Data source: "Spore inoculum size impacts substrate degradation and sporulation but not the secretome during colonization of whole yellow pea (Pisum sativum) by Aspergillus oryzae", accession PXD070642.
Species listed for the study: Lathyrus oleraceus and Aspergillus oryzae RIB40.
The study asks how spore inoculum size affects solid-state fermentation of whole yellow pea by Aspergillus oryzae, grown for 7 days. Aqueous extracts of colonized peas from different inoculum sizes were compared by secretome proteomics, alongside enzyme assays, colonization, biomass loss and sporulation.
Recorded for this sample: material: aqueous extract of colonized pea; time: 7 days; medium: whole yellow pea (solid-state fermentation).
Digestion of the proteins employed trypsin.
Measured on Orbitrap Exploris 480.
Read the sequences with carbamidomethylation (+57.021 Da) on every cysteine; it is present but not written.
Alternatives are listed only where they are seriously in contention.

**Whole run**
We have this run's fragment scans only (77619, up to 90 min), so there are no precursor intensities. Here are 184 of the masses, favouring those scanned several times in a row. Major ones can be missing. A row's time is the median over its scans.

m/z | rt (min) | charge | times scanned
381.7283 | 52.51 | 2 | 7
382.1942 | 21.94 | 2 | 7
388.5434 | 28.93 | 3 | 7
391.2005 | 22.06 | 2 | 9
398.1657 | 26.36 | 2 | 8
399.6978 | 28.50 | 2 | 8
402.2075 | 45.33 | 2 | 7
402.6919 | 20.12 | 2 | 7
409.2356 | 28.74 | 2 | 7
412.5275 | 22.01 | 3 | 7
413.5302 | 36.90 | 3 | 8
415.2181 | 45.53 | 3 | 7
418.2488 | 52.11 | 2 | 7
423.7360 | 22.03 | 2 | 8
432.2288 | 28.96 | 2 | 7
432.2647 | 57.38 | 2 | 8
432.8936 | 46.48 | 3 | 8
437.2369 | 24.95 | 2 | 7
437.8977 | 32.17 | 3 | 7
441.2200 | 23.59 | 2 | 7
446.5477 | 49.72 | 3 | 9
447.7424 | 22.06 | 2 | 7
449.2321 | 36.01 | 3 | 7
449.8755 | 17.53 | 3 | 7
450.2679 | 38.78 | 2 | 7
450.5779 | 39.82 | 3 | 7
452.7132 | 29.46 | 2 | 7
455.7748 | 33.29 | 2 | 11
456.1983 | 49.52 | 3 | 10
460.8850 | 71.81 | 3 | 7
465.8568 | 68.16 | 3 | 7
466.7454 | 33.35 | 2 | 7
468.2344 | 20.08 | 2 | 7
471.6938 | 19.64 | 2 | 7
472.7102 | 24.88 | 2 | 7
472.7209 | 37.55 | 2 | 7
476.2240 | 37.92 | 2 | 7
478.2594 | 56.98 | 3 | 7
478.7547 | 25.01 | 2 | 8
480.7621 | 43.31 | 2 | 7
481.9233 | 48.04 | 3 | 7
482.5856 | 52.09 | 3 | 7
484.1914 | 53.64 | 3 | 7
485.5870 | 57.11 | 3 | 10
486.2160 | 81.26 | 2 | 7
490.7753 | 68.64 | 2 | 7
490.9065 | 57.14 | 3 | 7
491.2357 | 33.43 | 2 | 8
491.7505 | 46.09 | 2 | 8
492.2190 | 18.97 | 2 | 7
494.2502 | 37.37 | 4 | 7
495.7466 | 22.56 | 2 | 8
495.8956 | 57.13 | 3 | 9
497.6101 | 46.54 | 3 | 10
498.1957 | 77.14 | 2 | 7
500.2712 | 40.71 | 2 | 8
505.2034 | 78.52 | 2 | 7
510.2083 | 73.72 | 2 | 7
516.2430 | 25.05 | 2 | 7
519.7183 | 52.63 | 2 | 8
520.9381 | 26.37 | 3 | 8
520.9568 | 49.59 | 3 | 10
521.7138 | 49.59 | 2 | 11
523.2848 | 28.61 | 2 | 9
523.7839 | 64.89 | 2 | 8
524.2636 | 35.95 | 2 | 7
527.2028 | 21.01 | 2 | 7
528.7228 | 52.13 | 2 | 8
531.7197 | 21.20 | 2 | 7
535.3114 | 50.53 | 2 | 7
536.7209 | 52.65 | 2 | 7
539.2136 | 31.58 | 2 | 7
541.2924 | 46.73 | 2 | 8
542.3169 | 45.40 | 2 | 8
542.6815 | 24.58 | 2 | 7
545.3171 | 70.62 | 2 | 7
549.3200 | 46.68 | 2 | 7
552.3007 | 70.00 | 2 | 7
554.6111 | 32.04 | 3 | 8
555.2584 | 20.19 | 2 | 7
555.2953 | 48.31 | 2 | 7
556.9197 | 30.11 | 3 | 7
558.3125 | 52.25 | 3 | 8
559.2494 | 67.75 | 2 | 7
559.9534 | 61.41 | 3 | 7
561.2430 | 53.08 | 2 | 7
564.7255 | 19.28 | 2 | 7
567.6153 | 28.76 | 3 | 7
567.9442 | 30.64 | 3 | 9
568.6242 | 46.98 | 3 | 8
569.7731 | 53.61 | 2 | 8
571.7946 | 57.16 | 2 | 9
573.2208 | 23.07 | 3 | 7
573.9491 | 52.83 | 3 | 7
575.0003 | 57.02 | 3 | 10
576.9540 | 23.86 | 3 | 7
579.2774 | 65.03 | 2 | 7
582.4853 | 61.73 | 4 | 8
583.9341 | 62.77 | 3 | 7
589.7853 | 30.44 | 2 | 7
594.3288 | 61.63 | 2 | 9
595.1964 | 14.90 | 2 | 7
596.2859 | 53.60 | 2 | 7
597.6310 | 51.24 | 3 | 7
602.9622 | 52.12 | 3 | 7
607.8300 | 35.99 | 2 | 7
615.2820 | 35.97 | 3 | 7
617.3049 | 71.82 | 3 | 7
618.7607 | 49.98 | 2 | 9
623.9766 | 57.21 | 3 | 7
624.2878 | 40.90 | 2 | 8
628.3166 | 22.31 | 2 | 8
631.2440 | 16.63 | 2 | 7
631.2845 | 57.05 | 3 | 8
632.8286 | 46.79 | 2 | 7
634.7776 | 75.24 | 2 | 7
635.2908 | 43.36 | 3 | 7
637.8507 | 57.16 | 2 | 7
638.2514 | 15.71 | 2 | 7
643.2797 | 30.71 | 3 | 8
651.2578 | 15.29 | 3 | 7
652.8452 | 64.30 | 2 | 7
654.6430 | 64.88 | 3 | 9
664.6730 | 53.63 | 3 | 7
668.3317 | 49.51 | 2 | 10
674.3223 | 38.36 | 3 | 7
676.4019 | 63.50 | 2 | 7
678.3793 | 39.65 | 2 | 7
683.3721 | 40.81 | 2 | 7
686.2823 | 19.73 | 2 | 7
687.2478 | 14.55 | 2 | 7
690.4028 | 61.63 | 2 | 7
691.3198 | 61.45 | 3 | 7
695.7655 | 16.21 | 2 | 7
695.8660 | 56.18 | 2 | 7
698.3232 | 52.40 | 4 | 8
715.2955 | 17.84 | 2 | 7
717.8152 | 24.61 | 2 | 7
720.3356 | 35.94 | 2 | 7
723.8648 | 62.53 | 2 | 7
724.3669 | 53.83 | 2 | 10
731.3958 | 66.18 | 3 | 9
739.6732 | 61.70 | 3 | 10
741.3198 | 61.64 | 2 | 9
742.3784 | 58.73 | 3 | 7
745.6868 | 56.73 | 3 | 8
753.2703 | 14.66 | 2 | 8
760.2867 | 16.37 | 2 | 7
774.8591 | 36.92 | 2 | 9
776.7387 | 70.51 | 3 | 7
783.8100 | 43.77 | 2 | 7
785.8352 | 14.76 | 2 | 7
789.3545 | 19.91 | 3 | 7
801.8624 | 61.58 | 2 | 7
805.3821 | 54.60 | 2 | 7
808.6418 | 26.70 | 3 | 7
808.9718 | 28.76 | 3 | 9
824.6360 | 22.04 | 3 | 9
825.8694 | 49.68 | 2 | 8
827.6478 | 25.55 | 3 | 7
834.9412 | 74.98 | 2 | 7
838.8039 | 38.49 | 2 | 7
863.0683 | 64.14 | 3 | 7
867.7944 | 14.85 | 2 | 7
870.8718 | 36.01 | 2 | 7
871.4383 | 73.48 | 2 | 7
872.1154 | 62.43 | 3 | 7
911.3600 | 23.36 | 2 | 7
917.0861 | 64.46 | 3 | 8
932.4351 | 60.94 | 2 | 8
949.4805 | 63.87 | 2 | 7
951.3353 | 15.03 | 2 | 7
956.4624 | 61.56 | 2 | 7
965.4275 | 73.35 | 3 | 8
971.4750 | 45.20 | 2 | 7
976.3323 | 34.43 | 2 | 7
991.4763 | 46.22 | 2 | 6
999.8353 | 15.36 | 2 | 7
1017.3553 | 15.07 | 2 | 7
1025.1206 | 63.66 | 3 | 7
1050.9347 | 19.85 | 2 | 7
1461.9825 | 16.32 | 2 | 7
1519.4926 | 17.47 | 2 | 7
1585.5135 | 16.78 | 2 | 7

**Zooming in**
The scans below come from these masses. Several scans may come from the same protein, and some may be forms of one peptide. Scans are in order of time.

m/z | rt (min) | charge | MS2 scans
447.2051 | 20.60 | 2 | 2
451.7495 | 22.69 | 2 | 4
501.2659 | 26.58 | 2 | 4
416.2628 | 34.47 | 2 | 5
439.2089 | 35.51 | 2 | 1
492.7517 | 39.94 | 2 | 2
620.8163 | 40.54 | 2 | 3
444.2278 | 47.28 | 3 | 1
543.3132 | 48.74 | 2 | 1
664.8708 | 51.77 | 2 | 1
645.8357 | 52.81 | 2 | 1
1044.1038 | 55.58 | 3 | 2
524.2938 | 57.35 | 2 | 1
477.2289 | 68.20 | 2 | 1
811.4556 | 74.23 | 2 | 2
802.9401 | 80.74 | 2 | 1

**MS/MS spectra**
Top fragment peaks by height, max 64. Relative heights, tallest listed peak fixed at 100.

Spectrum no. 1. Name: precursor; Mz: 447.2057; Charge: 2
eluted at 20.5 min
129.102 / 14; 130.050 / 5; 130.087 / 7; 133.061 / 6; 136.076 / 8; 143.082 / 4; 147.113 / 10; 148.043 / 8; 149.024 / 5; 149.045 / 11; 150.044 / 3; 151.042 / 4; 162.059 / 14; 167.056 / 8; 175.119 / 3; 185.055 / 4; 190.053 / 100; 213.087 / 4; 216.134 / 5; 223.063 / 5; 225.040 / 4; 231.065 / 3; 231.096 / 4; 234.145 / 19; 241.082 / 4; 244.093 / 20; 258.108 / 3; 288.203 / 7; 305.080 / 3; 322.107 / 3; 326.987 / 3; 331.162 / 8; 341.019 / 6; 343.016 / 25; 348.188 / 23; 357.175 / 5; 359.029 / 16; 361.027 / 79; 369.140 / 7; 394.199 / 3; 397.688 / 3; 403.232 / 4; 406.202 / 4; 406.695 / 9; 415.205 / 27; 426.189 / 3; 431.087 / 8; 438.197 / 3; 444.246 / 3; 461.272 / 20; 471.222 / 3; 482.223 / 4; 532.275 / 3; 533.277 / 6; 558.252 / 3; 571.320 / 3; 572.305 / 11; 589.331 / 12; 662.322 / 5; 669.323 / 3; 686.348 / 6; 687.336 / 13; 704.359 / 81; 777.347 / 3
Labelled peaks:
| m/z | ion |
|---|---|
| 147.11 | y1 +K |
| 234.15 | y2 +S |
| 348.19 | y3 +N |
| 461.27 | y4 +L |
| 589.33 | y5 +Q |
| 704.36 | y6 +D |
| 190.05 | b1 +[Acetyl]-M[Oxidation] |
| 305.08 | b2 +D |
| 129.10 | y1-H2O |
| 130.09 | y1-NH3 |
| 216.13 | y2-H2O |
| 331.16 | y3-NH3 |
| 444.25 | y4-NH3 |
| 571.32 | y5-H2O |
| 572.31 | y5-NH3 |
| 686.35 | y6-H2O |
| 687.34 | y6-NH3 |
| 241.08 | b2-CH4SO |
| 369.14 | b3-CH4SO |
| 482.22 | b4-CH4SO |
| 162.06 | a1 |
| 415.21 | precursor-CH4SO++ |
| 438.20 | precursor-H2O++ |
| 244.09 | internal-DQ |
| 357.18 | internal-DQL |
| 471.22 | internal-DQLN |
Assignment: [Acetyl]-M[Oxidation]DQLNSK - confident, 99%
From: DNA, SC005 (AO090005000241, Q2USY4)

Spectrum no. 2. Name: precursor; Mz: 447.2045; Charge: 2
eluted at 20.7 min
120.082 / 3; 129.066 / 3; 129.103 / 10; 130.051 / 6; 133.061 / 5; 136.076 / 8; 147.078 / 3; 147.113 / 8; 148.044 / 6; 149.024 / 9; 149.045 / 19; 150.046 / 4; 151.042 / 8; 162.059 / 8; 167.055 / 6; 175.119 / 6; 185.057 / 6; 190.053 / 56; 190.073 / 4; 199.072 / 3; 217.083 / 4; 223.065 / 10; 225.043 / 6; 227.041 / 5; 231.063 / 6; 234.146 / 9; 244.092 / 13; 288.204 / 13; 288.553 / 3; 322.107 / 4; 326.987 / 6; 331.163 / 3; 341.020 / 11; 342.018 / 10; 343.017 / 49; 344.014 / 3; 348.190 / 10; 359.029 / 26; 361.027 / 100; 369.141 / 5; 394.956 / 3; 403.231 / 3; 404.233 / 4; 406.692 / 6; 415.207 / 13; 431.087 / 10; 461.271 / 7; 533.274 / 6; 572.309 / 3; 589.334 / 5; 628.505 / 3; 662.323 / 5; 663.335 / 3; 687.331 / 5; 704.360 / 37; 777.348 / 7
Same precursor as scan 1 and at about the same time. Shared peaks include that scan's b1, y1, y2, y3, y4, y5 and y6.
Labelled peaks:
| m/z | ion |
|---|---|
| 147.11 | y1 +K |
| 234.15 | y2 +S |
| 348.19 | y3 +N |
| 461.27 | y4 +L |
| 589.33 | y5 +Q |
| 704.36 | y6 +D |
| 190.05 | b1 +[Acetyl]-M[Oxidation] |
| 129.10 | y1-H2O |
| 331.16 | y3-NH3 |
| 572.31 | y5-NH3 |
| 687.33 | y6-NH3 |
| 369.14 | b3-CH4SO |
| 162.06 | a1 |
| 415.21 | precursor-CH4SO++ |
Assignment: [Acetyl]-M[Oxidation]DQLNSK - confident, 99%
From: DNA, SC005 (AO090005000241, Q2USY4)

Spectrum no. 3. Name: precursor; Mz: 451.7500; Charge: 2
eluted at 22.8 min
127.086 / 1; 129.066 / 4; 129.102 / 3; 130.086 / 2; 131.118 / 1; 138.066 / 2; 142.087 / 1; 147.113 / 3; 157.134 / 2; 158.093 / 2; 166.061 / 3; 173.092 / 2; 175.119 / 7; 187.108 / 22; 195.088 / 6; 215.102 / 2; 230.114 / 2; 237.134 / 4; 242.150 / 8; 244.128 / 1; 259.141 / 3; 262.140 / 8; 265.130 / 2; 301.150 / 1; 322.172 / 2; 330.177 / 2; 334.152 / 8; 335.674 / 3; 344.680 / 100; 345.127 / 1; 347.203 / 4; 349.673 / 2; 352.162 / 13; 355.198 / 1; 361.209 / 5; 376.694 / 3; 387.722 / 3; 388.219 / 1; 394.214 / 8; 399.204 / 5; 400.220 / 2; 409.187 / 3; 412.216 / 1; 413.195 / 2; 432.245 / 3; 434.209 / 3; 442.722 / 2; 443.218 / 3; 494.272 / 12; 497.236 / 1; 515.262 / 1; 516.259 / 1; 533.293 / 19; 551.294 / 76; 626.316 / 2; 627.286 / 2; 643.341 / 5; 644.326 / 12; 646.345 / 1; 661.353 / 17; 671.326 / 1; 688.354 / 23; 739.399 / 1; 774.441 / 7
Labelled peaks:
| m/z | ion |
|---|---|
| 147.11 | y1 +K |
| 262.14 | y2 +D |
| 361.21 | y3 +V |
| 432.25 | y4 +A |
| 533.29 | y5 +T |
| 661.35 | y6 +Q |
| 774.44 | y7 +I |
| 387.72 | y7++ |
| 129.07 | b2 +GA |
| 242.15 | b3 +I |
| 129.10 | y1-H2O |
| 130.09 | y1-NH3 |
| 244.13 | y2-H2O |
| 643.34 | y6-H2O |
| 644.33 | y6-NH3 |
| 322.17 | y6-H2O++ |
| 301.15 | internal-QTA |
| 400.22 | internal-QTAV |
Assignment: GAIQTAVDK - confident, 99%
From: DNA, SC113 (AO090120000454, Q2U5Y7)
Likely interfering peptide: DVHGFATR/2 at m/z 451.73, with y1 175.12, b2 215.10, y3 347.20, b3 352.16, y4 494.27, y5 551.29, b6 627.29, y6 688.35

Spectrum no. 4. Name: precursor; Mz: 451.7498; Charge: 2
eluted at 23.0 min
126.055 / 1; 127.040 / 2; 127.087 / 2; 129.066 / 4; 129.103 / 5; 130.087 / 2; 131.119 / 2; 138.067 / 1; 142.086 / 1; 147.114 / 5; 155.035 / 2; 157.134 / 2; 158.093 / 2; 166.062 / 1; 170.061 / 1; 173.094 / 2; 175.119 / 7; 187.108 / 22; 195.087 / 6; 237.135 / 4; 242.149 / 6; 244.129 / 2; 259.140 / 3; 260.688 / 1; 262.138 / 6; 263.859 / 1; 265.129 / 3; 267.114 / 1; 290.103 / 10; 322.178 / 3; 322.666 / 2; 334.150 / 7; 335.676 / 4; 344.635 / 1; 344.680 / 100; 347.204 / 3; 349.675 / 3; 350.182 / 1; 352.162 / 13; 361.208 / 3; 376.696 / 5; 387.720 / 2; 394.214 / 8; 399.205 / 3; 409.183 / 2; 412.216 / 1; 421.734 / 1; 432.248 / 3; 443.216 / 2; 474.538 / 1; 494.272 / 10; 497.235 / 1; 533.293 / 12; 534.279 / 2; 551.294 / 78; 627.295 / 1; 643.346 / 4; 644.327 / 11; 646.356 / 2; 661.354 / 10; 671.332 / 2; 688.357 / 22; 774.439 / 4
The same precursor as scan 3 and at about the same time. The peaks in common include that scan's y1, y2, y3, y4, y5, y6, y7 and y7++.
Labelled peaks:
| m/z | ion |
|---|---|
| 147.11 | y1 +K |
| 262.14 | y2 +D |
| 361.21 | y3 +V |
| 432.25 | y4 +A |
| 533.29 | y5 +T |
| 661.35 | y6 +Q |
| 774.44 | y7 +I |
| 387.72 | y7++ |
| 129.07 | b2 +GA |
| 242.15 | b3 +I |
| 129.10 | y1-H2O |
| 130.09 | y1-NH3 |
| 244.13 | y2-H2O |
| 643.35 | y6-H2O |
| 644.33 | y6-NH3 |
| 322.18 | y6-H2O++ |
| 322.67 | y6-NH3++ |
Assignment: GAIQTAVDK - confident, 99%
From: DNA, SC113 (AO090120000454, Q2U5Y7)
Likely interfering peptide: DVHGFATR/2 at m/z 451.73, with y1 175.12, y3 347.20, b3 352.16, b4 409.18, y4 494.27, y5 551.29, y6 688.36

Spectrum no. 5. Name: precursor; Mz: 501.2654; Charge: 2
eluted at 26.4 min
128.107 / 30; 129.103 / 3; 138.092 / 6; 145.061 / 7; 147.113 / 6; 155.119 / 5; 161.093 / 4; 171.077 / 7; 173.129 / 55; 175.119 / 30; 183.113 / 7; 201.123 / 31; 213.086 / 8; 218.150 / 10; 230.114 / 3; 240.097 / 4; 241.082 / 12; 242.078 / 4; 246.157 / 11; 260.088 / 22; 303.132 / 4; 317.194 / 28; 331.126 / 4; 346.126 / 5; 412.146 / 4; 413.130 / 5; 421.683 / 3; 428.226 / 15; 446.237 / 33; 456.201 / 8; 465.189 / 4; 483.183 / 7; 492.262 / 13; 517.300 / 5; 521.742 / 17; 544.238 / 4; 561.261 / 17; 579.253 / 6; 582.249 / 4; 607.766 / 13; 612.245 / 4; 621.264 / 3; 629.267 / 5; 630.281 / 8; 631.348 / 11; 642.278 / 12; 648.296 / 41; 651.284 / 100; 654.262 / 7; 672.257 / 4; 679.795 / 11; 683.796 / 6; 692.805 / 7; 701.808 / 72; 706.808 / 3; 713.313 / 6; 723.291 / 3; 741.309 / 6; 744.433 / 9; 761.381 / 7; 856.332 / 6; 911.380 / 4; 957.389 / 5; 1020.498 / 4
Labelled peaks:
| m/z | ion |
|---|---|
| 147.11 | y1 +K |
| 218.15 | y2 +A |
| 517.30 | y5 +DAI |
| 631.35 | y6 +N |
| 744.43 | y7 +I |
| 129.10 | y1-H2O |
| 201.12 | y2-NH3 |
| 428.23 | y8-H2O++ |
| 240.10 | b2-H2O |
| 241.08 | b2-NH3 |
| 582.25 | b5-H2O |
| 654.26 | b6-NH3 |
| 230.11 | a2 |
| 492.26 | precursor-H2O++ |
Assignment: QEINDAIAK - confident, 99%
From: DNA, SC005 (AO090005000241, Q2USY4)

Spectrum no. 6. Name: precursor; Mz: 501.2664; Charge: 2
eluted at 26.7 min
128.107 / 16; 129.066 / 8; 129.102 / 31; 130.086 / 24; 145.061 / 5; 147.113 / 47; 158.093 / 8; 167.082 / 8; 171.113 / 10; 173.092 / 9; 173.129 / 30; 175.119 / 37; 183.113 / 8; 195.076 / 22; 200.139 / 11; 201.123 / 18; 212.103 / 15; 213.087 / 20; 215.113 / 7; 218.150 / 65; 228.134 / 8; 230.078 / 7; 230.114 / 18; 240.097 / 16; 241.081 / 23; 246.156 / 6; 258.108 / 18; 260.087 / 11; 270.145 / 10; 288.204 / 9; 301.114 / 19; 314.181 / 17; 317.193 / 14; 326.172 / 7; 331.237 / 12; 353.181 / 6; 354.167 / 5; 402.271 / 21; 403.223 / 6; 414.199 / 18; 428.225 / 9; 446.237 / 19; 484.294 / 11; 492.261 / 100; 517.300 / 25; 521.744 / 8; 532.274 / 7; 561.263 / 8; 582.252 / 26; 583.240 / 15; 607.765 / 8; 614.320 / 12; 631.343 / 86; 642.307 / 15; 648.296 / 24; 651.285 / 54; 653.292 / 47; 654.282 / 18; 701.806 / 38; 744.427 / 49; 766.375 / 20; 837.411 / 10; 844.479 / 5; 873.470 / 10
Same precursor as scan 5 and at about the same time. Recurring here: scan 5's y1, y2, y5, y6 and y7.
Labelled peaks:
| m/z | ion |
|---|---|
| 147.11 | y1 +K |
| 218.15 | y2 +A |
| 331.24 | y3 +I |
| 402.27 | y4 +A |
| 517.30 | y5 +D |
| 631.34 | y6 +N |
| 744.43 | y7 +I |
| 873.47 | y8 +E |
| 258.11 | b2 +QE |
| 129.10 | y1-H2O |
| 130.09 | y1-NH3 |
| 200.14 | y2-H2O |
| 201.12 | y2-NH3 |
| 614.32 | y6-NH3 |
| 240.10 | b2-H2O |
| 241.08 | b2-NH3 |
| 353.18 | b3-H2O |
| 354.17 | b3-NH3 |
| 582.25 | b5-H2O |
| 583.24 | b5-NH3 |
| 653.29 | b6-H2O |
| 654.28 | b6-NH3 |
| 766.38 | b7-H2O |
| 837.41 | b8-H2O |
| 230.11 | a2 |
| 492.26 | precursor-H2O++ |
| 228.13 | internal-IN |
| 230.08 | internal-ND |
| 301.11 | internal-NDA |
| 414.20 | internal-INDA |
Assignment: QEINDAIAK - confident, 99%
From: DNA, SC005 (AO090005000241, Q2USY4)

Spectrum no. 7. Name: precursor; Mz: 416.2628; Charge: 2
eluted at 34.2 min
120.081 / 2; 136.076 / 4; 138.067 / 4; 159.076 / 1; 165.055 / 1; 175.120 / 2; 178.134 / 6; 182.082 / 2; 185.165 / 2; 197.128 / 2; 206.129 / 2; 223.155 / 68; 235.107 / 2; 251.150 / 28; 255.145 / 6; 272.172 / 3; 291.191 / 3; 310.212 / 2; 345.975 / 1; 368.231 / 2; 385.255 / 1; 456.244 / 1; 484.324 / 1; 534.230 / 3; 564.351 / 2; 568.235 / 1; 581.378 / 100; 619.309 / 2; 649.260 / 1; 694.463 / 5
Labelled peaks: -
Assignment: unknown

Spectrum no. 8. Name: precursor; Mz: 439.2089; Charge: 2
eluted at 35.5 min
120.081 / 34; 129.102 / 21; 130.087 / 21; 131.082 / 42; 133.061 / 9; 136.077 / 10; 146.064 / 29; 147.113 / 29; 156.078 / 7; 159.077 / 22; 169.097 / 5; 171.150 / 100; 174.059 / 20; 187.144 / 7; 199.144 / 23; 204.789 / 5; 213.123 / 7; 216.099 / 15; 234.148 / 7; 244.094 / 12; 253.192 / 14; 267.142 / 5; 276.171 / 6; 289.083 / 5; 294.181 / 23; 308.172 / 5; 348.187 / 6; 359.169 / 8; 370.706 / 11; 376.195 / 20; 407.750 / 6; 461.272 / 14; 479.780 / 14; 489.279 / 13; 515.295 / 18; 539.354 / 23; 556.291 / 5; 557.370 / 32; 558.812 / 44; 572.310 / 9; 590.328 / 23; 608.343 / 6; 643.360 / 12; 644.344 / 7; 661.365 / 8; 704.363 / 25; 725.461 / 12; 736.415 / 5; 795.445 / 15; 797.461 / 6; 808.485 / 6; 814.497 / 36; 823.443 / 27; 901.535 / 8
Relative to scan 2, the neutral mass is about 15.99 Da lighter. The peaks in common include scan 2's y1, y2, y3, y4 and y6. Shifted by that mass: scan 2's b1 to 174.06.
Labelled peaks:
| m/z | ion |
|---|---|
| 147.11 | y1 +K |
| 234.15 | y2 +S |
| 348.19 | y3 +N |
| 461.27 | y4 +L |
| 704.36 | y6 +DQ |
| 174.06 | b1 +[Acetyl]-M |
| 289.08 | b2 +D |
| 129.10 | y1-H2O |
| 130.09 | y1-NH3 |
| 572.31 | y5-NH3 |
| 146.06 | a1 |
Assignment: [Acetyl]-MDQLNSK - confident, 99%
From: DNA, SC005 (AO090005000241, Q2USY4)

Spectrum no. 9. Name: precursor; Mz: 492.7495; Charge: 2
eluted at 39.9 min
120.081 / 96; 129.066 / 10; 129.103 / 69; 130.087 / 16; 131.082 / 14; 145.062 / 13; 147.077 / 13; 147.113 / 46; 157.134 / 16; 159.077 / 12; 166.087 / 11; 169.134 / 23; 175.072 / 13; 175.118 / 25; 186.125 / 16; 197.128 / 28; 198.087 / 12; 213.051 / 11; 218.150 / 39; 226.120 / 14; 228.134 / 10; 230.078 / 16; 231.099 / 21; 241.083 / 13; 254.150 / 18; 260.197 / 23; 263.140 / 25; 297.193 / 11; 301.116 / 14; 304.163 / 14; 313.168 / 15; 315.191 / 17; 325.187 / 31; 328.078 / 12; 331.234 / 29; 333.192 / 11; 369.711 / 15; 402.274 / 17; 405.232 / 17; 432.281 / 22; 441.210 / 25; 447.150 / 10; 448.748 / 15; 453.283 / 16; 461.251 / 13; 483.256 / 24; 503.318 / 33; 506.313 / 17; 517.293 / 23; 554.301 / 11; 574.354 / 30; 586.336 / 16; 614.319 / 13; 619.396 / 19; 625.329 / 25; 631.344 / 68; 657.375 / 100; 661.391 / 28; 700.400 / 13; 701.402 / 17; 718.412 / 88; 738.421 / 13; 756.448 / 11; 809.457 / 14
Compared with scan 5, this peptide measures about 17.03 Da lighter. Shared peaks include that scan's y1, y2, y5 and y6.
Labelled peaks:
| m/z | ion |
|---|---|
| 147.11 | y1 +K |
| 218.15 | y2 +A |
| 331.23 | y3 +I |
| 402.27 | y4 +A |
| 517.29 | y5 +D |
| 631.34 | y6 +N |
| 241.08 | b2 +[Gln->pyro-Glu]-QE |
| 129.10 | y1-H2O |
| 130.09 | y1-NH3 |
| 614.32 | y6-NH3 |
Assignment: [Gln->pyro-Glu]-QEINDAIAK - probable, 90%
From: DNA, SC005 (AO090005000241, Q2USY4)
Likely interfering peptide: FGKPVGAVGSAATALK/3 at m/z 491.95, with y2 260.20, b3 333.19, y4 432.28, y5 503.32, y6 574.35, b6 586.34, b7 657.38, y7 661.39, y8 718.41

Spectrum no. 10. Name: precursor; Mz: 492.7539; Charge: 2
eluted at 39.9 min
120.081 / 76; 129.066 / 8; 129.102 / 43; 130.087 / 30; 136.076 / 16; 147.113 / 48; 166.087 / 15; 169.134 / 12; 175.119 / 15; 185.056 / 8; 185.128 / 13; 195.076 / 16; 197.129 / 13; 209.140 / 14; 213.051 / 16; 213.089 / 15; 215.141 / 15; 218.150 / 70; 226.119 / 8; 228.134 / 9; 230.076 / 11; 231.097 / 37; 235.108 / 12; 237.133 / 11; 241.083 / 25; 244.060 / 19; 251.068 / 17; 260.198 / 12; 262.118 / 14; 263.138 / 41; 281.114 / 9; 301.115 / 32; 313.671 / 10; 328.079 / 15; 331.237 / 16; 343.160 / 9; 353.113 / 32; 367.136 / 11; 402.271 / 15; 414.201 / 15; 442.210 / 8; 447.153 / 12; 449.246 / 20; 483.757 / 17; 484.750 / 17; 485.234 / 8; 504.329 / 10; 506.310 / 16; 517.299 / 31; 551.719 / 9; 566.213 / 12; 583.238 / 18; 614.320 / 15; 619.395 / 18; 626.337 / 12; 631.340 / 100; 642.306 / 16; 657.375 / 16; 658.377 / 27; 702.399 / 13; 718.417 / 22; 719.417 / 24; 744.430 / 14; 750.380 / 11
The same precursor as scan 9 and at about the same time. Recurring here: scan 9's b2, y1, y2, y3, y4, y5 and y6.
Labelled peaks:
| m/z | ion |
|---|---|
| 147.11 | y1 +K |
| 218.15 | y2 +A |
| 331.24 | y3 +I |
| 402.27 | y4 +A |
| 517.30 | y5 +D |
| 631.34 | y6 +N |
| 744.43 | y7 +I |
| 241.08 | b2 +[Gln->pyro-Glu]-QE |
| 583.24 | b5 +IND |
| 129.10 | y1-H2O |
| 130.09 | y1-NH3 |
| 614.32 | y6-NH3 |
| 566.21 | b5-NH3 |
| 213.09 | a2 |
| 483.76 | precursor-H2O++ |
| 301.12 | internal-NDA |
| 343.16 | internal-IND |
| 414.20 | internal-INDA |
Assignment: [Gln->pyro-Glu]-QEINDAIAK - confident, 99%
From: DNA, SC005 (AO090005000241, Q2USY4)

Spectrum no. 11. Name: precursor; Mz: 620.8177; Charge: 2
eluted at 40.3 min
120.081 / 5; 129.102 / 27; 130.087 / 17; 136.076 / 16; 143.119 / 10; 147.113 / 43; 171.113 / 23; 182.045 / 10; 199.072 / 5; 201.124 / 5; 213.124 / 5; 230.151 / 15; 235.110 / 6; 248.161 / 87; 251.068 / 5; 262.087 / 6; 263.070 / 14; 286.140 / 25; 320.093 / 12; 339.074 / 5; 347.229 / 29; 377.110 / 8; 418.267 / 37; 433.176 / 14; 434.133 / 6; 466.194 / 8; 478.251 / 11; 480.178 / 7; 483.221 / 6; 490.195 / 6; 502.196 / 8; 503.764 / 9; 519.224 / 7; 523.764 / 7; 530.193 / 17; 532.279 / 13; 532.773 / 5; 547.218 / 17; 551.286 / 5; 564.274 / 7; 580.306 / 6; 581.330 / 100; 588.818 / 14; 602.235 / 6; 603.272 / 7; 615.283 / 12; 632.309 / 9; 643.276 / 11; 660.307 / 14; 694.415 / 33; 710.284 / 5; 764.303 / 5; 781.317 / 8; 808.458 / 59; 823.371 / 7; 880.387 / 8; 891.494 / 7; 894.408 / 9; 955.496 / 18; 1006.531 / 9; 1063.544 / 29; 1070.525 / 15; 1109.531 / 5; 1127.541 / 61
Labelled peaks:
| m/z | ion |
|---|---|
| 147.11 | y1 +K |
| 248.16 | y2 +T |
| 347.23 | y3 +V |
| 418.27 | y4 +A |
| 581.33 | y5 +Y |
| 694.42 | y6 +I |
| 808.46 | y7 +N |
| 955.50 | y8 +M[Oxidation] |
| 478.25 | y8++ |
| 1070.53 | y9 +D |
| 1127.54 | y10 +G |
| 564.27 | y10++ |
| 171.11 | b2 +LG |
| 286.14 | b3 +D |
| 433.18 | b4 +M[Oxidation] |
| 547.22 | b5 +N |
| 660.31 | b6 +I |
| 823.37 | b7 +Y |
| 894.41 | b8 +A |
| 129.10 | y1-H2O |
| 130.09 | y1-NH3 |
| 230.15 | y2-H2O |
| 891.49 | y8-CH4SO |
| 1063.54 | y10-CH4SO |
| 1109.53 | y10-H2O |
| 532.28 | y10-CH4SO++ |
| 483.22 | b5-CH4SO |
| 530.19 | b5-NH3 |
| 643.28 | b6-NH3 |
| 143.12 | a2 |
| 519.22 | a5 |
| 632.31 | a6 |
| 588.82 | precursor-CH4SO++ |
| 201.12 | internal-VT |
| 235.11 | internal-YA |
| 262.09 | internal-M[Oxidation]N |
| 263.07 | internal-DM[Oxidation] |
| 320.09 | internal-GDM[Oxidation] |
| 377.11 | internal-DM[Oxidation]N |
| 434.13 | internal-GDM[Oxidation]N |
| 490.20 | internal-DM[Oxidation]NI |
| 136.08 | immonium Y |
Assignment: LGDM[Oxidation]NIYAVTK - confident, 99%
From: DNA, SC113 (AO090120000454, Q2U5Y7)

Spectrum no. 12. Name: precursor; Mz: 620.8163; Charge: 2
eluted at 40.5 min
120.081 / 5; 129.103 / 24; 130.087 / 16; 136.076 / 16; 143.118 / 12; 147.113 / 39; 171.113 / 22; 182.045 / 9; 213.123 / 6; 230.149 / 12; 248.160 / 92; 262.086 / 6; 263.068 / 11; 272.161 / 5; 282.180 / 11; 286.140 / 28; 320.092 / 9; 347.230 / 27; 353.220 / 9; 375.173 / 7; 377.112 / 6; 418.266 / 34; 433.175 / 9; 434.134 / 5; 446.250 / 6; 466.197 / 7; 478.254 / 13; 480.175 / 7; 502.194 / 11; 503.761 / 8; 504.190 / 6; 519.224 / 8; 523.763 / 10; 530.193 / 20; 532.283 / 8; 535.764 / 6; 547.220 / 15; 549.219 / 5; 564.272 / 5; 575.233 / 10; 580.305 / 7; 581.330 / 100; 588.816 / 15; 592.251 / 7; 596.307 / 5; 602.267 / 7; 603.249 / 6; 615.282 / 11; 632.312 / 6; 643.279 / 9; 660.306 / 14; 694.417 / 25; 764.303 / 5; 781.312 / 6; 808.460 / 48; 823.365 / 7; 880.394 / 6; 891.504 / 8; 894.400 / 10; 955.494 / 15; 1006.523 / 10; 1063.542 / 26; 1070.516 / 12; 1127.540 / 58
The same precursor as scan 11 and at about the same time. The peaks in common include scan 11's y5, y6, y7, y8, y8++, y9, y10 and y10++.
Labelled peaks:
| m/z | ion |
|---|---|
| 147.11 | y1 +K |
| 248.16 | y2 +T |
| 347.23 | y3 +V |
| 418.27 | y4 +A |
| 581.33 | y5 +Y |
| 694.42 | y6 +I |
| 808.46 | y7 +N |
| 955.49 | y8 +M[Oxidation] |
| 478.25 | y8++ |
| 1070.52 | y9 +D |
| 535.76 | y9++ |
| 1127.54 | y10 +G |
| 564.27 | y10++ |
| 171.11 | b2 +LG |
| 286.14 | b3 +D |
| 433.18 | b4 +M[Oxidation] |
| 547.22 | b5 +N |
| 660.31 | b6 +I |
| 823.37 | b7 +Y |
| 894.40 | b8 +A |
| 129.10 | y1-H2O |
| 130.09 | y1-NH3 |
| 230.15 | y2-H2O |
| 446.25 | y8-CH4SO++ |
| 1006.52 | y9-CH4SO |
| 503.76 | y9-CH4SO++ |
| 1063.54 | y10-CH4SO |
| 530.19 | b5-NH3 |
| 596.31 | b6-CH4SO |
| 643.28 | b6-NH3 |
| 143.12 | a2 |
| 519.22 | a5 |
| 632.31 | a6 |
| 588.82 | precursor-CH4SO++ |
| 262.09 | internal-M[Oxidation]N |
| 263.07 | internal-DM[Oxidation] |
| 272.16 | internal-AVT |
| 320.09 | internal-GDM[Oxidation] |
| 375.17 | internal-M[Oxidation]NI |
| 377.11 | internal-DM[Oxidation]N |
| 434.13 | internal-GDM[Oxidation]N |
| 136.08 | immonium Y |
Assignment: LGDM[Oxidation]NIYAVTK - confident, 99%
From: DNA, SC113 (AO090120000454, Q2U5Y7)

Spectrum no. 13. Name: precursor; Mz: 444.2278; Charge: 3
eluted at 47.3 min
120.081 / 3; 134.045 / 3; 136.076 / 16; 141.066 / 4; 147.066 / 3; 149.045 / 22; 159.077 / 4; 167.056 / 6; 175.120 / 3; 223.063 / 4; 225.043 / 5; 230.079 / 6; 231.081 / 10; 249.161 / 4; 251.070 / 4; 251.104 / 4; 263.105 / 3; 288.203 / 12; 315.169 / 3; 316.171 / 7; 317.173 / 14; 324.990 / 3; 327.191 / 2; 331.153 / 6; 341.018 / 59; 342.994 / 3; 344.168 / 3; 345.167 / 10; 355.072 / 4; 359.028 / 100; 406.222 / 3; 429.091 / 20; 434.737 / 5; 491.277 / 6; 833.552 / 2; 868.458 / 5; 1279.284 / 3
Labelled peaks:
| m/z | ion |
|---|---|
| 175.12 | y1 +R |
| 288.20 | y2 +L |
| 327.19 | y5++ +HID |
| 406.22 | y7++ +GT |
| 868.46 | y8 +G |
| 434.74 | y8++ |
| 491.28 | y9++ +L |
| 159.08 | a2 |
| 136.08 | immonium Y |
Assignment: ADYLGGTHIDLR - probable, 90%
From: DNA, SC038 (AO090038000561, Q2U286)

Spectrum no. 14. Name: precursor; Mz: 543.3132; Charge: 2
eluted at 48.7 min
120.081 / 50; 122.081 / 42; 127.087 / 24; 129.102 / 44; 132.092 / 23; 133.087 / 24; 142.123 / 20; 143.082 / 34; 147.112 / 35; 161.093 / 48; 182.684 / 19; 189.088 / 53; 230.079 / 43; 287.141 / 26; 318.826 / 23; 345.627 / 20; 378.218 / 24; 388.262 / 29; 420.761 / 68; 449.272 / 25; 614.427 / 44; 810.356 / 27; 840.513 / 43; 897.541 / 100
Labelled peaks:
| m/z | ion |
|---|---|
| 147.11 | y1 +K |
| 388.26 | y3 +LQ |
| 614.43 | y5 +LL |
| 840.51 | y7 +PE |
| 420.76 | y7++ |
| 897.54 | y8 +G |
| 449.27 | y8++ |
| 189.09 | b2 +ST |
| 129.10 | y1-H2O |
| 161.09 | a2 |
Assignment: STGPELLLQK - probable, 85%; alternatively something unlisted - unlikely, 15%
From: DNA, SC111 (AO090701000748, Q2U7Q3)

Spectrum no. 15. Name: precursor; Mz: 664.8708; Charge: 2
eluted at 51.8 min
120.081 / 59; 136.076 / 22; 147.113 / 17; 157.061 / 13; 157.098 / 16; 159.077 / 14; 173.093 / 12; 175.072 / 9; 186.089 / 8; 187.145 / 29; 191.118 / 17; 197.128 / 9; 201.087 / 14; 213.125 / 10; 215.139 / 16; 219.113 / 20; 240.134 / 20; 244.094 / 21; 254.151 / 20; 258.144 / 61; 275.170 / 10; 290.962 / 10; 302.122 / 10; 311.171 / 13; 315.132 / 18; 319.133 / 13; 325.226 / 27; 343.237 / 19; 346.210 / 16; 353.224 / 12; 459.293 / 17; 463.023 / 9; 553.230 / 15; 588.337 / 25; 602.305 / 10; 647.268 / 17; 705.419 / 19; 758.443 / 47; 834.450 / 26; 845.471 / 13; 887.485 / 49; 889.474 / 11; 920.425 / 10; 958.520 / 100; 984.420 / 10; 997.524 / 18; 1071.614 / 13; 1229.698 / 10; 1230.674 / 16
Labelled peaks:
| m/z | ion |
|---|---|
| 147.11 | y1 +K |
| 275.17 | y2 +Q |
| 346.21 | y3 +A |
| 459.29 | y4 +L |
| 588.34 | y5 +E |
| 758.44 | y7 +GI |
| 887.49 | y8 +E |
| 958.52 | y9 +A |
| 1071.61 | y10 +I |
| 1229.70 | y12 +GT |
| 157.10 | b2 +VG |
| 258.14 | b3 +T |
| 240.13 | b3-H2O |
| 353.22 | b4-H2O |
| 159.08 | internal-GT |
| 173.09 | internal-AE-CO |
| 187.15 | internal-TI-CO |
| 197.13 | internal-TI-H2O |
| 201.09 | internal-AE |
| 215.14 | internal-TI |
Assignment: VGTIAEGIELAQK - confident, 99%
From: DNA, SC111 (AO090701000748, Q2U7Q3)

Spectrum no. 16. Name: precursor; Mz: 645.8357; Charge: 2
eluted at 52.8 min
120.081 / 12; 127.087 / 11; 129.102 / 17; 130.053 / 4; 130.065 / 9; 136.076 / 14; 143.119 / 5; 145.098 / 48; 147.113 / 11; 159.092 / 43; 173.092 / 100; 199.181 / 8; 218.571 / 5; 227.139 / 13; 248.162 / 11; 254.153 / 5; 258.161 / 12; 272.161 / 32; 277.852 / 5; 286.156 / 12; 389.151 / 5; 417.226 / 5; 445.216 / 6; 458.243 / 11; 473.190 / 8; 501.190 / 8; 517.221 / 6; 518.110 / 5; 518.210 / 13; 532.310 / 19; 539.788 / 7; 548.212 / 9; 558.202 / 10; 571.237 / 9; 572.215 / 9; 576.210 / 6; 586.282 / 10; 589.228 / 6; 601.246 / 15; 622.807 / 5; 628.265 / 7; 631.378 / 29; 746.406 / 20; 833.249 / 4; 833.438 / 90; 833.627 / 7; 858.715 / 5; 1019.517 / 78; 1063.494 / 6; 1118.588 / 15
Labelled peaks:
| m/z | ion |
|---|---|
| 147.11 | y1 +K |
| 248.16 | y2 +T |
| 532.31 | y5 +GNI |
| 631.38 | y6 +V |
| 746.41 | y7 +D |
| 833.44 | y8 +S |
| 417.23 | y8++ |
| 1019.52 | y9 +W |
| 1118.59 | y10 +V |
| 173.09 | b2 +TA |
| 272.16 | b3 +V |
| 458.24 | b4 +W |
| 129.10 | y1-H2O |
| 254.15 | b3-H2O |
| 145.10 | a2 |
| 258.16 | internal-VW-CO |
| 286.16 | internal-VW |
| 159.09 | immonium W |
Assignment: TAVWSDVGNITK - confident, 99%
From: DNA, SC005 (AO090005000241, Q2USY4)

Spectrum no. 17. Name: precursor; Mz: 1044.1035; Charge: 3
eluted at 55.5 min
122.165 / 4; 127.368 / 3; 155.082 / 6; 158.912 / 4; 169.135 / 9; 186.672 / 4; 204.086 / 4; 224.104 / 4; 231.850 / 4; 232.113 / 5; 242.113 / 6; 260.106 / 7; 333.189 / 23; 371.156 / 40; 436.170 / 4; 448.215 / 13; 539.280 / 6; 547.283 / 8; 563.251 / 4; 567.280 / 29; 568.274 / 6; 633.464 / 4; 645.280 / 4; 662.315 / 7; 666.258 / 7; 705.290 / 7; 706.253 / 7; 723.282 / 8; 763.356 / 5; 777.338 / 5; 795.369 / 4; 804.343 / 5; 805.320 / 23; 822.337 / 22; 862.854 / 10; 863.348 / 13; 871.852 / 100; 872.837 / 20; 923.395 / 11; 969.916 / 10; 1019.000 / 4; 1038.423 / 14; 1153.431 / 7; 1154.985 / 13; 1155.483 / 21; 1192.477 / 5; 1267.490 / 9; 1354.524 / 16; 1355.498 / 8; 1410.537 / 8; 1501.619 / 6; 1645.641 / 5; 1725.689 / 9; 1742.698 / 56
Labelled peaks:
| m/z | ion |
|---|---|
| 333.19 | y3 +GTR |
| 448.22 | y4 +D |
| 547.28 | y5 +V |
| 662.32 | y6 +D |
| 763.36 | y7 +T |
| 923.40 | y8 +C |
| 1038.42 | y9 +D |
| 1153.43 | y10 +D |
| 1267.49 | y11 +N |
| 1354.52 | y12 +S |
| 1645.64 | y15 +GSF |
| 1742.70 | y16 +P |
| 871.85 | y16++ |
| 969.92 | y18++ +PV |
| 1154.99 | y22++ |
| 260.11 | b2 +CV |
| 666.26 | b5 +ENY |
| 723.28 | b6 +G |
| 822.34 | b7 +V |
| 1192.48 | b11 |
| 645.28 | y6-NH3 |
| 1725.69 | y16-NH3 |
| 862.85 | y16-H2O++ |
| 863.35 | y16-NH3++ |
| 706.25 | b6-NH3 |
| 804.34 | b7-H2O |
| 805.32 | b7-NH3 |
| 232.11 | a2 |
| 155.08 | internal-PG |
| 224.10 | internal-PGS-H2O |
| 242.11 | internal-PGS |
| 371.16 | internal-PSAD |
| 567.28 | internal-PSADPV |
| 1155.48 | y22++ 13C |
Assignment: CVENYGVPSADPVPGSFSNDDCTDVDGTR - confident, 99%
From: DNA, SC113 (AO090120000454, Q2U5Y7)

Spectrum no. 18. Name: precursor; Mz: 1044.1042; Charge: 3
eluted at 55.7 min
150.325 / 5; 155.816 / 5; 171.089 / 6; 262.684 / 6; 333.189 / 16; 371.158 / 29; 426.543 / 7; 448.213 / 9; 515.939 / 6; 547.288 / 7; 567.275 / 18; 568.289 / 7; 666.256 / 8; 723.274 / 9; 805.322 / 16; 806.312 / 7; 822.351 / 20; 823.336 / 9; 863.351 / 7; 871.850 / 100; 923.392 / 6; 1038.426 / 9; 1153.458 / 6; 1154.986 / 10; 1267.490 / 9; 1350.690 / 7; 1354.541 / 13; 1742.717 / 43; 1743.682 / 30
Same precursor as scan 17 and at about the same time. Recurring here: scan 17's y5, y8, y9, y11, y12, y16, y16++ and y22++.
Labelled peaks:
| m/z | ion |
|---|---|
| 333.19 | y3 +GTR |
| 448.21 | y4 +D |
| 547.29 | y5 +V |
| 923.39 | y8 +CTD |
| 1038.43 | y9 +D |
| 1153.46 | y10 +D |
| 1267.49 | y11 +N |
| 1354.54 | y12 +S |
| 823.34 | y15++ +GSF |
| 1742.72 | y16 +P |
| 871.85 | y16++ |
| 1154.99 | y22++ |
| 666.26 | b5 |
| 723.27 | b6 +G |
| 822.35 | b7 +V |
| 863.35 | y16-NH3++ |
| 805.32 | b7-NH3 |
| 371.16 | internal-PSAD |
Assignment: CVENYGVPSADPVPGSFSNDDCTDVDGTR - probable, 90%
From: DNA, SC113 (AO090120000454, Q2U5Y7)

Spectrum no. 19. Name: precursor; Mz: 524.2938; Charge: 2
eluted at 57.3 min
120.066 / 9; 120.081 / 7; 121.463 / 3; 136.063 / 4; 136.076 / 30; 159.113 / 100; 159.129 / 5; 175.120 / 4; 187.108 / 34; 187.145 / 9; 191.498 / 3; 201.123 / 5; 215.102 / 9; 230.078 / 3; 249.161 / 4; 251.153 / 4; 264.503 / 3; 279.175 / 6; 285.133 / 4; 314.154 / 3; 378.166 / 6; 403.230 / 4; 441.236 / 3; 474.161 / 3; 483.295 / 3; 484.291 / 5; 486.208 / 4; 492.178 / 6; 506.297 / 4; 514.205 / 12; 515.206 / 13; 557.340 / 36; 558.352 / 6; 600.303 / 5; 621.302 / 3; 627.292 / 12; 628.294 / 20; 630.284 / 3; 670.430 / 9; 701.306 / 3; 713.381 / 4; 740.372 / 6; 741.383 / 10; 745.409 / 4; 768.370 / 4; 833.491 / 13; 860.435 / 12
Labelled peaks:
| m/z | ion |
|---|---|
| 175.12 | y1 +R |
| 557.34 | y5 |
| 279.18 | y5++ |
| 670.43 | y6 +L |
| 833.49 | y7 +Y |
| 215.10 | b2 +DV |
| 378.17 | b3 +Y |
| 187.11 | a2 |
| 136.08 | immonium Y |
Assignment: DVYLPLTAR - possible, 60%; alternatively something unlisted - possible, 40%
From: DNA, SC010 (AO090010000040, Q2TXR4), if the peptide is right

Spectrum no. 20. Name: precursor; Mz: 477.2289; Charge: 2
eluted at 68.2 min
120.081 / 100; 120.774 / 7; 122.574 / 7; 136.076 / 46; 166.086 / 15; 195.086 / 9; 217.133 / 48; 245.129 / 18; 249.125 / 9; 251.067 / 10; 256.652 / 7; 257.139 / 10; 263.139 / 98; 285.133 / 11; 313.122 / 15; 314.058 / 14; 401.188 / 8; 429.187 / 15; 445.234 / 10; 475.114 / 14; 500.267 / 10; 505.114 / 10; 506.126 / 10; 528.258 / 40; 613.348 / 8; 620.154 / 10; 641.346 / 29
Labelled peaks:
| m/z | ion |
|---|---|
| 166.09 | y1 +F |
| 313.12 | y2 +M[Oxidation] |
| 195.09 | b2 +HG |
| 429.19 | b4 +SF |
| 528.26 | b5 +V |
| 641.35 | b6 +L |
| 249.13 | y2-CH4SO |
| 613.35 | a6 |
| 445.23 | precursor-CH4SO++ |
| 120.08 | immonium F |
Assignment: HGSFVLM[Oxidation]F - confident, 99%
From: DNA, SC005 (AO090005000241, Q2USY4)

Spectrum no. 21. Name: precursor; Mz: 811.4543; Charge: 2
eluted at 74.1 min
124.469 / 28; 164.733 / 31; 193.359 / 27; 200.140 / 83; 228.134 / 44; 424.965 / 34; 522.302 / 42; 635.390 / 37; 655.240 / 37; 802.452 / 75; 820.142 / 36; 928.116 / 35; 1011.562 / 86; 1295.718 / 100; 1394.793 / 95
Labelled peaks:
| m/z | ion |
|---|---|
| 522.30 | y4 |
| 635.39 | y5 +I |
| 1011.56 | y8 +NYV |
| 1295.72 | y11 +NGI |
| 1394.79 | y12 +V |
| 228.13 | b2 +QV |
| 200.14 | a2 |
| 802.45 | precursor-H2O++ |
Assignment: QVVNGINYVIFVTR - probable, 90%
From: DNA, SC113 (AO090120000454, Q2U5Y7)

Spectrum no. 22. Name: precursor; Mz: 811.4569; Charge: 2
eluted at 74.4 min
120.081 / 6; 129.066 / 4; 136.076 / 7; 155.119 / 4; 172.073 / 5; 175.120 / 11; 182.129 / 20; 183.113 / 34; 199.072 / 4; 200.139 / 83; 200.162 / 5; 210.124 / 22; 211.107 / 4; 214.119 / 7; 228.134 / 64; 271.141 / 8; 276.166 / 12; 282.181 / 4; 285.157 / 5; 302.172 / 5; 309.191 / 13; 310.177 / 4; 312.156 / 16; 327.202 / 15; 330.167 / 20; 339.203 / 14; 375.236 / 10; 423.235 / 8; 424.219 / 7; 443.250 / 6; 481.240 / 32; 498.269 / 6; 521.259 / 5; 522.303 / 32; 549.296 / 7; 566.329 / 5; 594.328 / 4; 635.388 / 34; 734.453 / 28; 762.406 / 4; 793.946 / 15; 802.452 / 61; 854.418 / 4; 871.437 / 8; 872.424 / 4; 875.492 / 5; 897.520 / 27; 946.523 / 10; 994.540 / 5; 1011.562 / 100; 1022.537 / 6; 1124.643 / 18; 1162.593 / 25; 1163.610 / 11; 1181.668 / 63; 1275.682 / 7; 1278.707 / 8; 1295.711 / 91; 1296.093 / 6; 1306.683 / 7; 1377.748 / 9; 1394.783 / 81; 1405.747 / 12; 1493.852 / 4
Same precursor as scan 21 and at about the same time. Recurring here: scan 21's b2, y4, y5, y8, y11 and y12.
Labelled peaks:
| m/z | ion |
|---|---|
| 175.12 | y1 +R |
| 276.17 | y2 +T |
| 375.24 | y3 +V |
| 522.30 | y4 +F |
| 635.39 | y5 +I |
| 734.45 | y6 +V |
| 897.52 | y7 +Y |
| 1011.56 | y8 +N |
| 1124.64 | y9 +I |
| 1181.67 | y10 +G |
| 1295.71 | y11 +N |
| 1394.78 | y12 +V |
| 1493.85 | y13 +V |
| 228.13 | b2 +QV |
| 327.20 | b3 +V |
| 498.27 | b5 +NG |
| 994.54 | y8-NH3 |
| 1377.75 | y12-NH3 |
| 210.12 | b2-H2O |
| 211.11 | b2-NH3 |
| 309.19 | b3-H2O |
| 310.18 | b3-NH3 |
| 423.24 | b4-H2O |
| 424.22 | b4-NH3 |
| 481.24 | b5-NH3 |
| 594.33 | b6-NH3 |
| 871.44 | b8-NH3 |
| 200.14 | a2 |
| 802.45 | precursor-H2O++ |
| 172.07 | internal-NG |
| 214.12 | internal-VN |
| 271.14 | internal-VNG |
| 285.16 | internal-NGI |
| 120.08 | immonium F |
| 136.08 | immonium Y |
Assignment: QVVNGINYVIFVTR - confident, 99%
From: DNA, SC113 (AO090120000454, Q2U5Y7)

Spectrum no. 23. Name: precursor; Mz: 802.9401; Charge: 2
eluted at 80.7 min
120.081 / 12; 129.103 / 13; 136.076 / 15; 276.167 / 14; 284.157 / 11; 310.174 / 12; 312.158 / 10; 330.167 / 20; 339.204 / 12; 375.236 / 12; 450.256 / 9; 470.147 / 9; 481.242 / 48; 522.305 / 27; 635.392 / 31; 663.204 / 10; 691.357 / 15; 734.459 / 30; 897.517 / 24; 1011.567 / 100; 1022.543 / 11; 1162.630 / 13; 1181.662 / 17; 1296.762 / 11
Against scan 21, the neutral mass is about 17.03 Da lighter. Recurring here: that scan's y4, y5 and y8.
Labelled peaks:
| m/z | ion |
|---|---|
| 276.17 | y2 +TR |
| 375.24 | y3 +V |
| 522.31 | y4 +F |
| 635.39 | y5 +I |
| 734.46 | y6 +V |
| 897.52 | y7 +Y |
| 1011.57 | y8 +N |
| 1181.66 | y10 +GI |
| 310.17 | b3 +[Gln->pyro-Glu]-QVV |
| 481.24 | b5 +NG |
| 120.08 | immonium F |
| 136.08 | immonium Y |
Assignment: [Gln->pyro-Glu]-QVVNGINYVIFVTR - confident, 99%
From: DNA, SC113 (AO090120000454, Q2U5Y7)

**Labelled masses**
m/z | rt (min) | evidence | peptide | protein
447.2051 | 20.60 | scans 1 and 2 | [Acetyl]-M[Oxidation]DQLNSK | DNA, SC005 (Q2USY4)
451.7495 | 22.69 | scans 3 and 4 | GAIQTAVDK | DNA, SC113 (Q2U5Y7)
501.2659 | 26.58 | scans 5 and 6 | QEINDAIAK | DNA, SC005 (Q2USY4)
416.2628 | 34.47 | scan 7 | unknown | -
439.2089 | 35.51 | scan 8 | [Acetyl]-MDQLNSK | DNA, SC005 (Q2USY4)
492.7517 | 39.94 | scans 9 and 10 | [Gln->pyro-Glu]-QEINDAIAK | DNA, SC005 (Q2USY4)
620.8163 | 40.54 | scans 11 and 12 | LGDM[Oxidation]NIYAVTK | DNA, SC113 (Q2U5Y7)
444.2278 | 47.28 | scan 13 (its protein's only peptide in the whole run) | ADYLGGTHIDLR | DNA, SC038 (Q2U286) (rests on one peptide)
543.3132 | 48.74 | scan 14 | STGPELLLQK | DNA, SC111 (Q2U7Q3)
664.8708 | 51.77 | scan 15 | VGTIAEGIELAQK | DNA, SC111 (Q2U7Q3)
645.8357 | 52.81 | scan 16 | TAVWSDVGNITK | DNA, SC005 (Q2USY4)
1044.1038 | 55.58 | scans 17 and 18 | CVENYGVPSADPVPGSFSNDDCTDVDGTR | DNA, SC113 (Q2U5Y7)
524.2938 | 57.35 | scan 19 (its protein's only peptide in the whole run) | DVYLPLTAR (uncertain) | DNA, SC010 (Q2TXR4), if the peptide is right (rests on one peptide)
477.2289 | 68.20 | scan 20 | HGSFVLM[Oxidation]F | DNA, SC005 (Q2USY4)
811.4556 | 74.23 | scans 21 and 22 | QVVNGINYVIFVTR | DNA, SC113 (Q2U5Y7)
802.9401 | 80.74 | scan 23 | [Gln->pyro-Glu]-QVVNGINYVIFVTR | DNA, SC113 (Q2U5Y7)

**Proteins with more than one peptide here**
- Scans 1, 2, 5, 6, 8, 9, 10, 16 and 20: 4 peptides of DNA, SC005 (AO090005000241, Q2USY4). These scans cover residues 1-36 of its 104 residues.
- Scans 3, 4, 11, 12, 17, 18, 21, 22 and 23: 4 peptides of DNA, SC113 (AO090120000454, Q2U5Y7). These scans cover residues 30-92 of its 164 residues.
- Scans 14 and 15: 2 peptides of DNA, SC111 (AO090701000748, Q2U7Q3). These scans cover residues 68-77 and 192-204 of its 207 residues.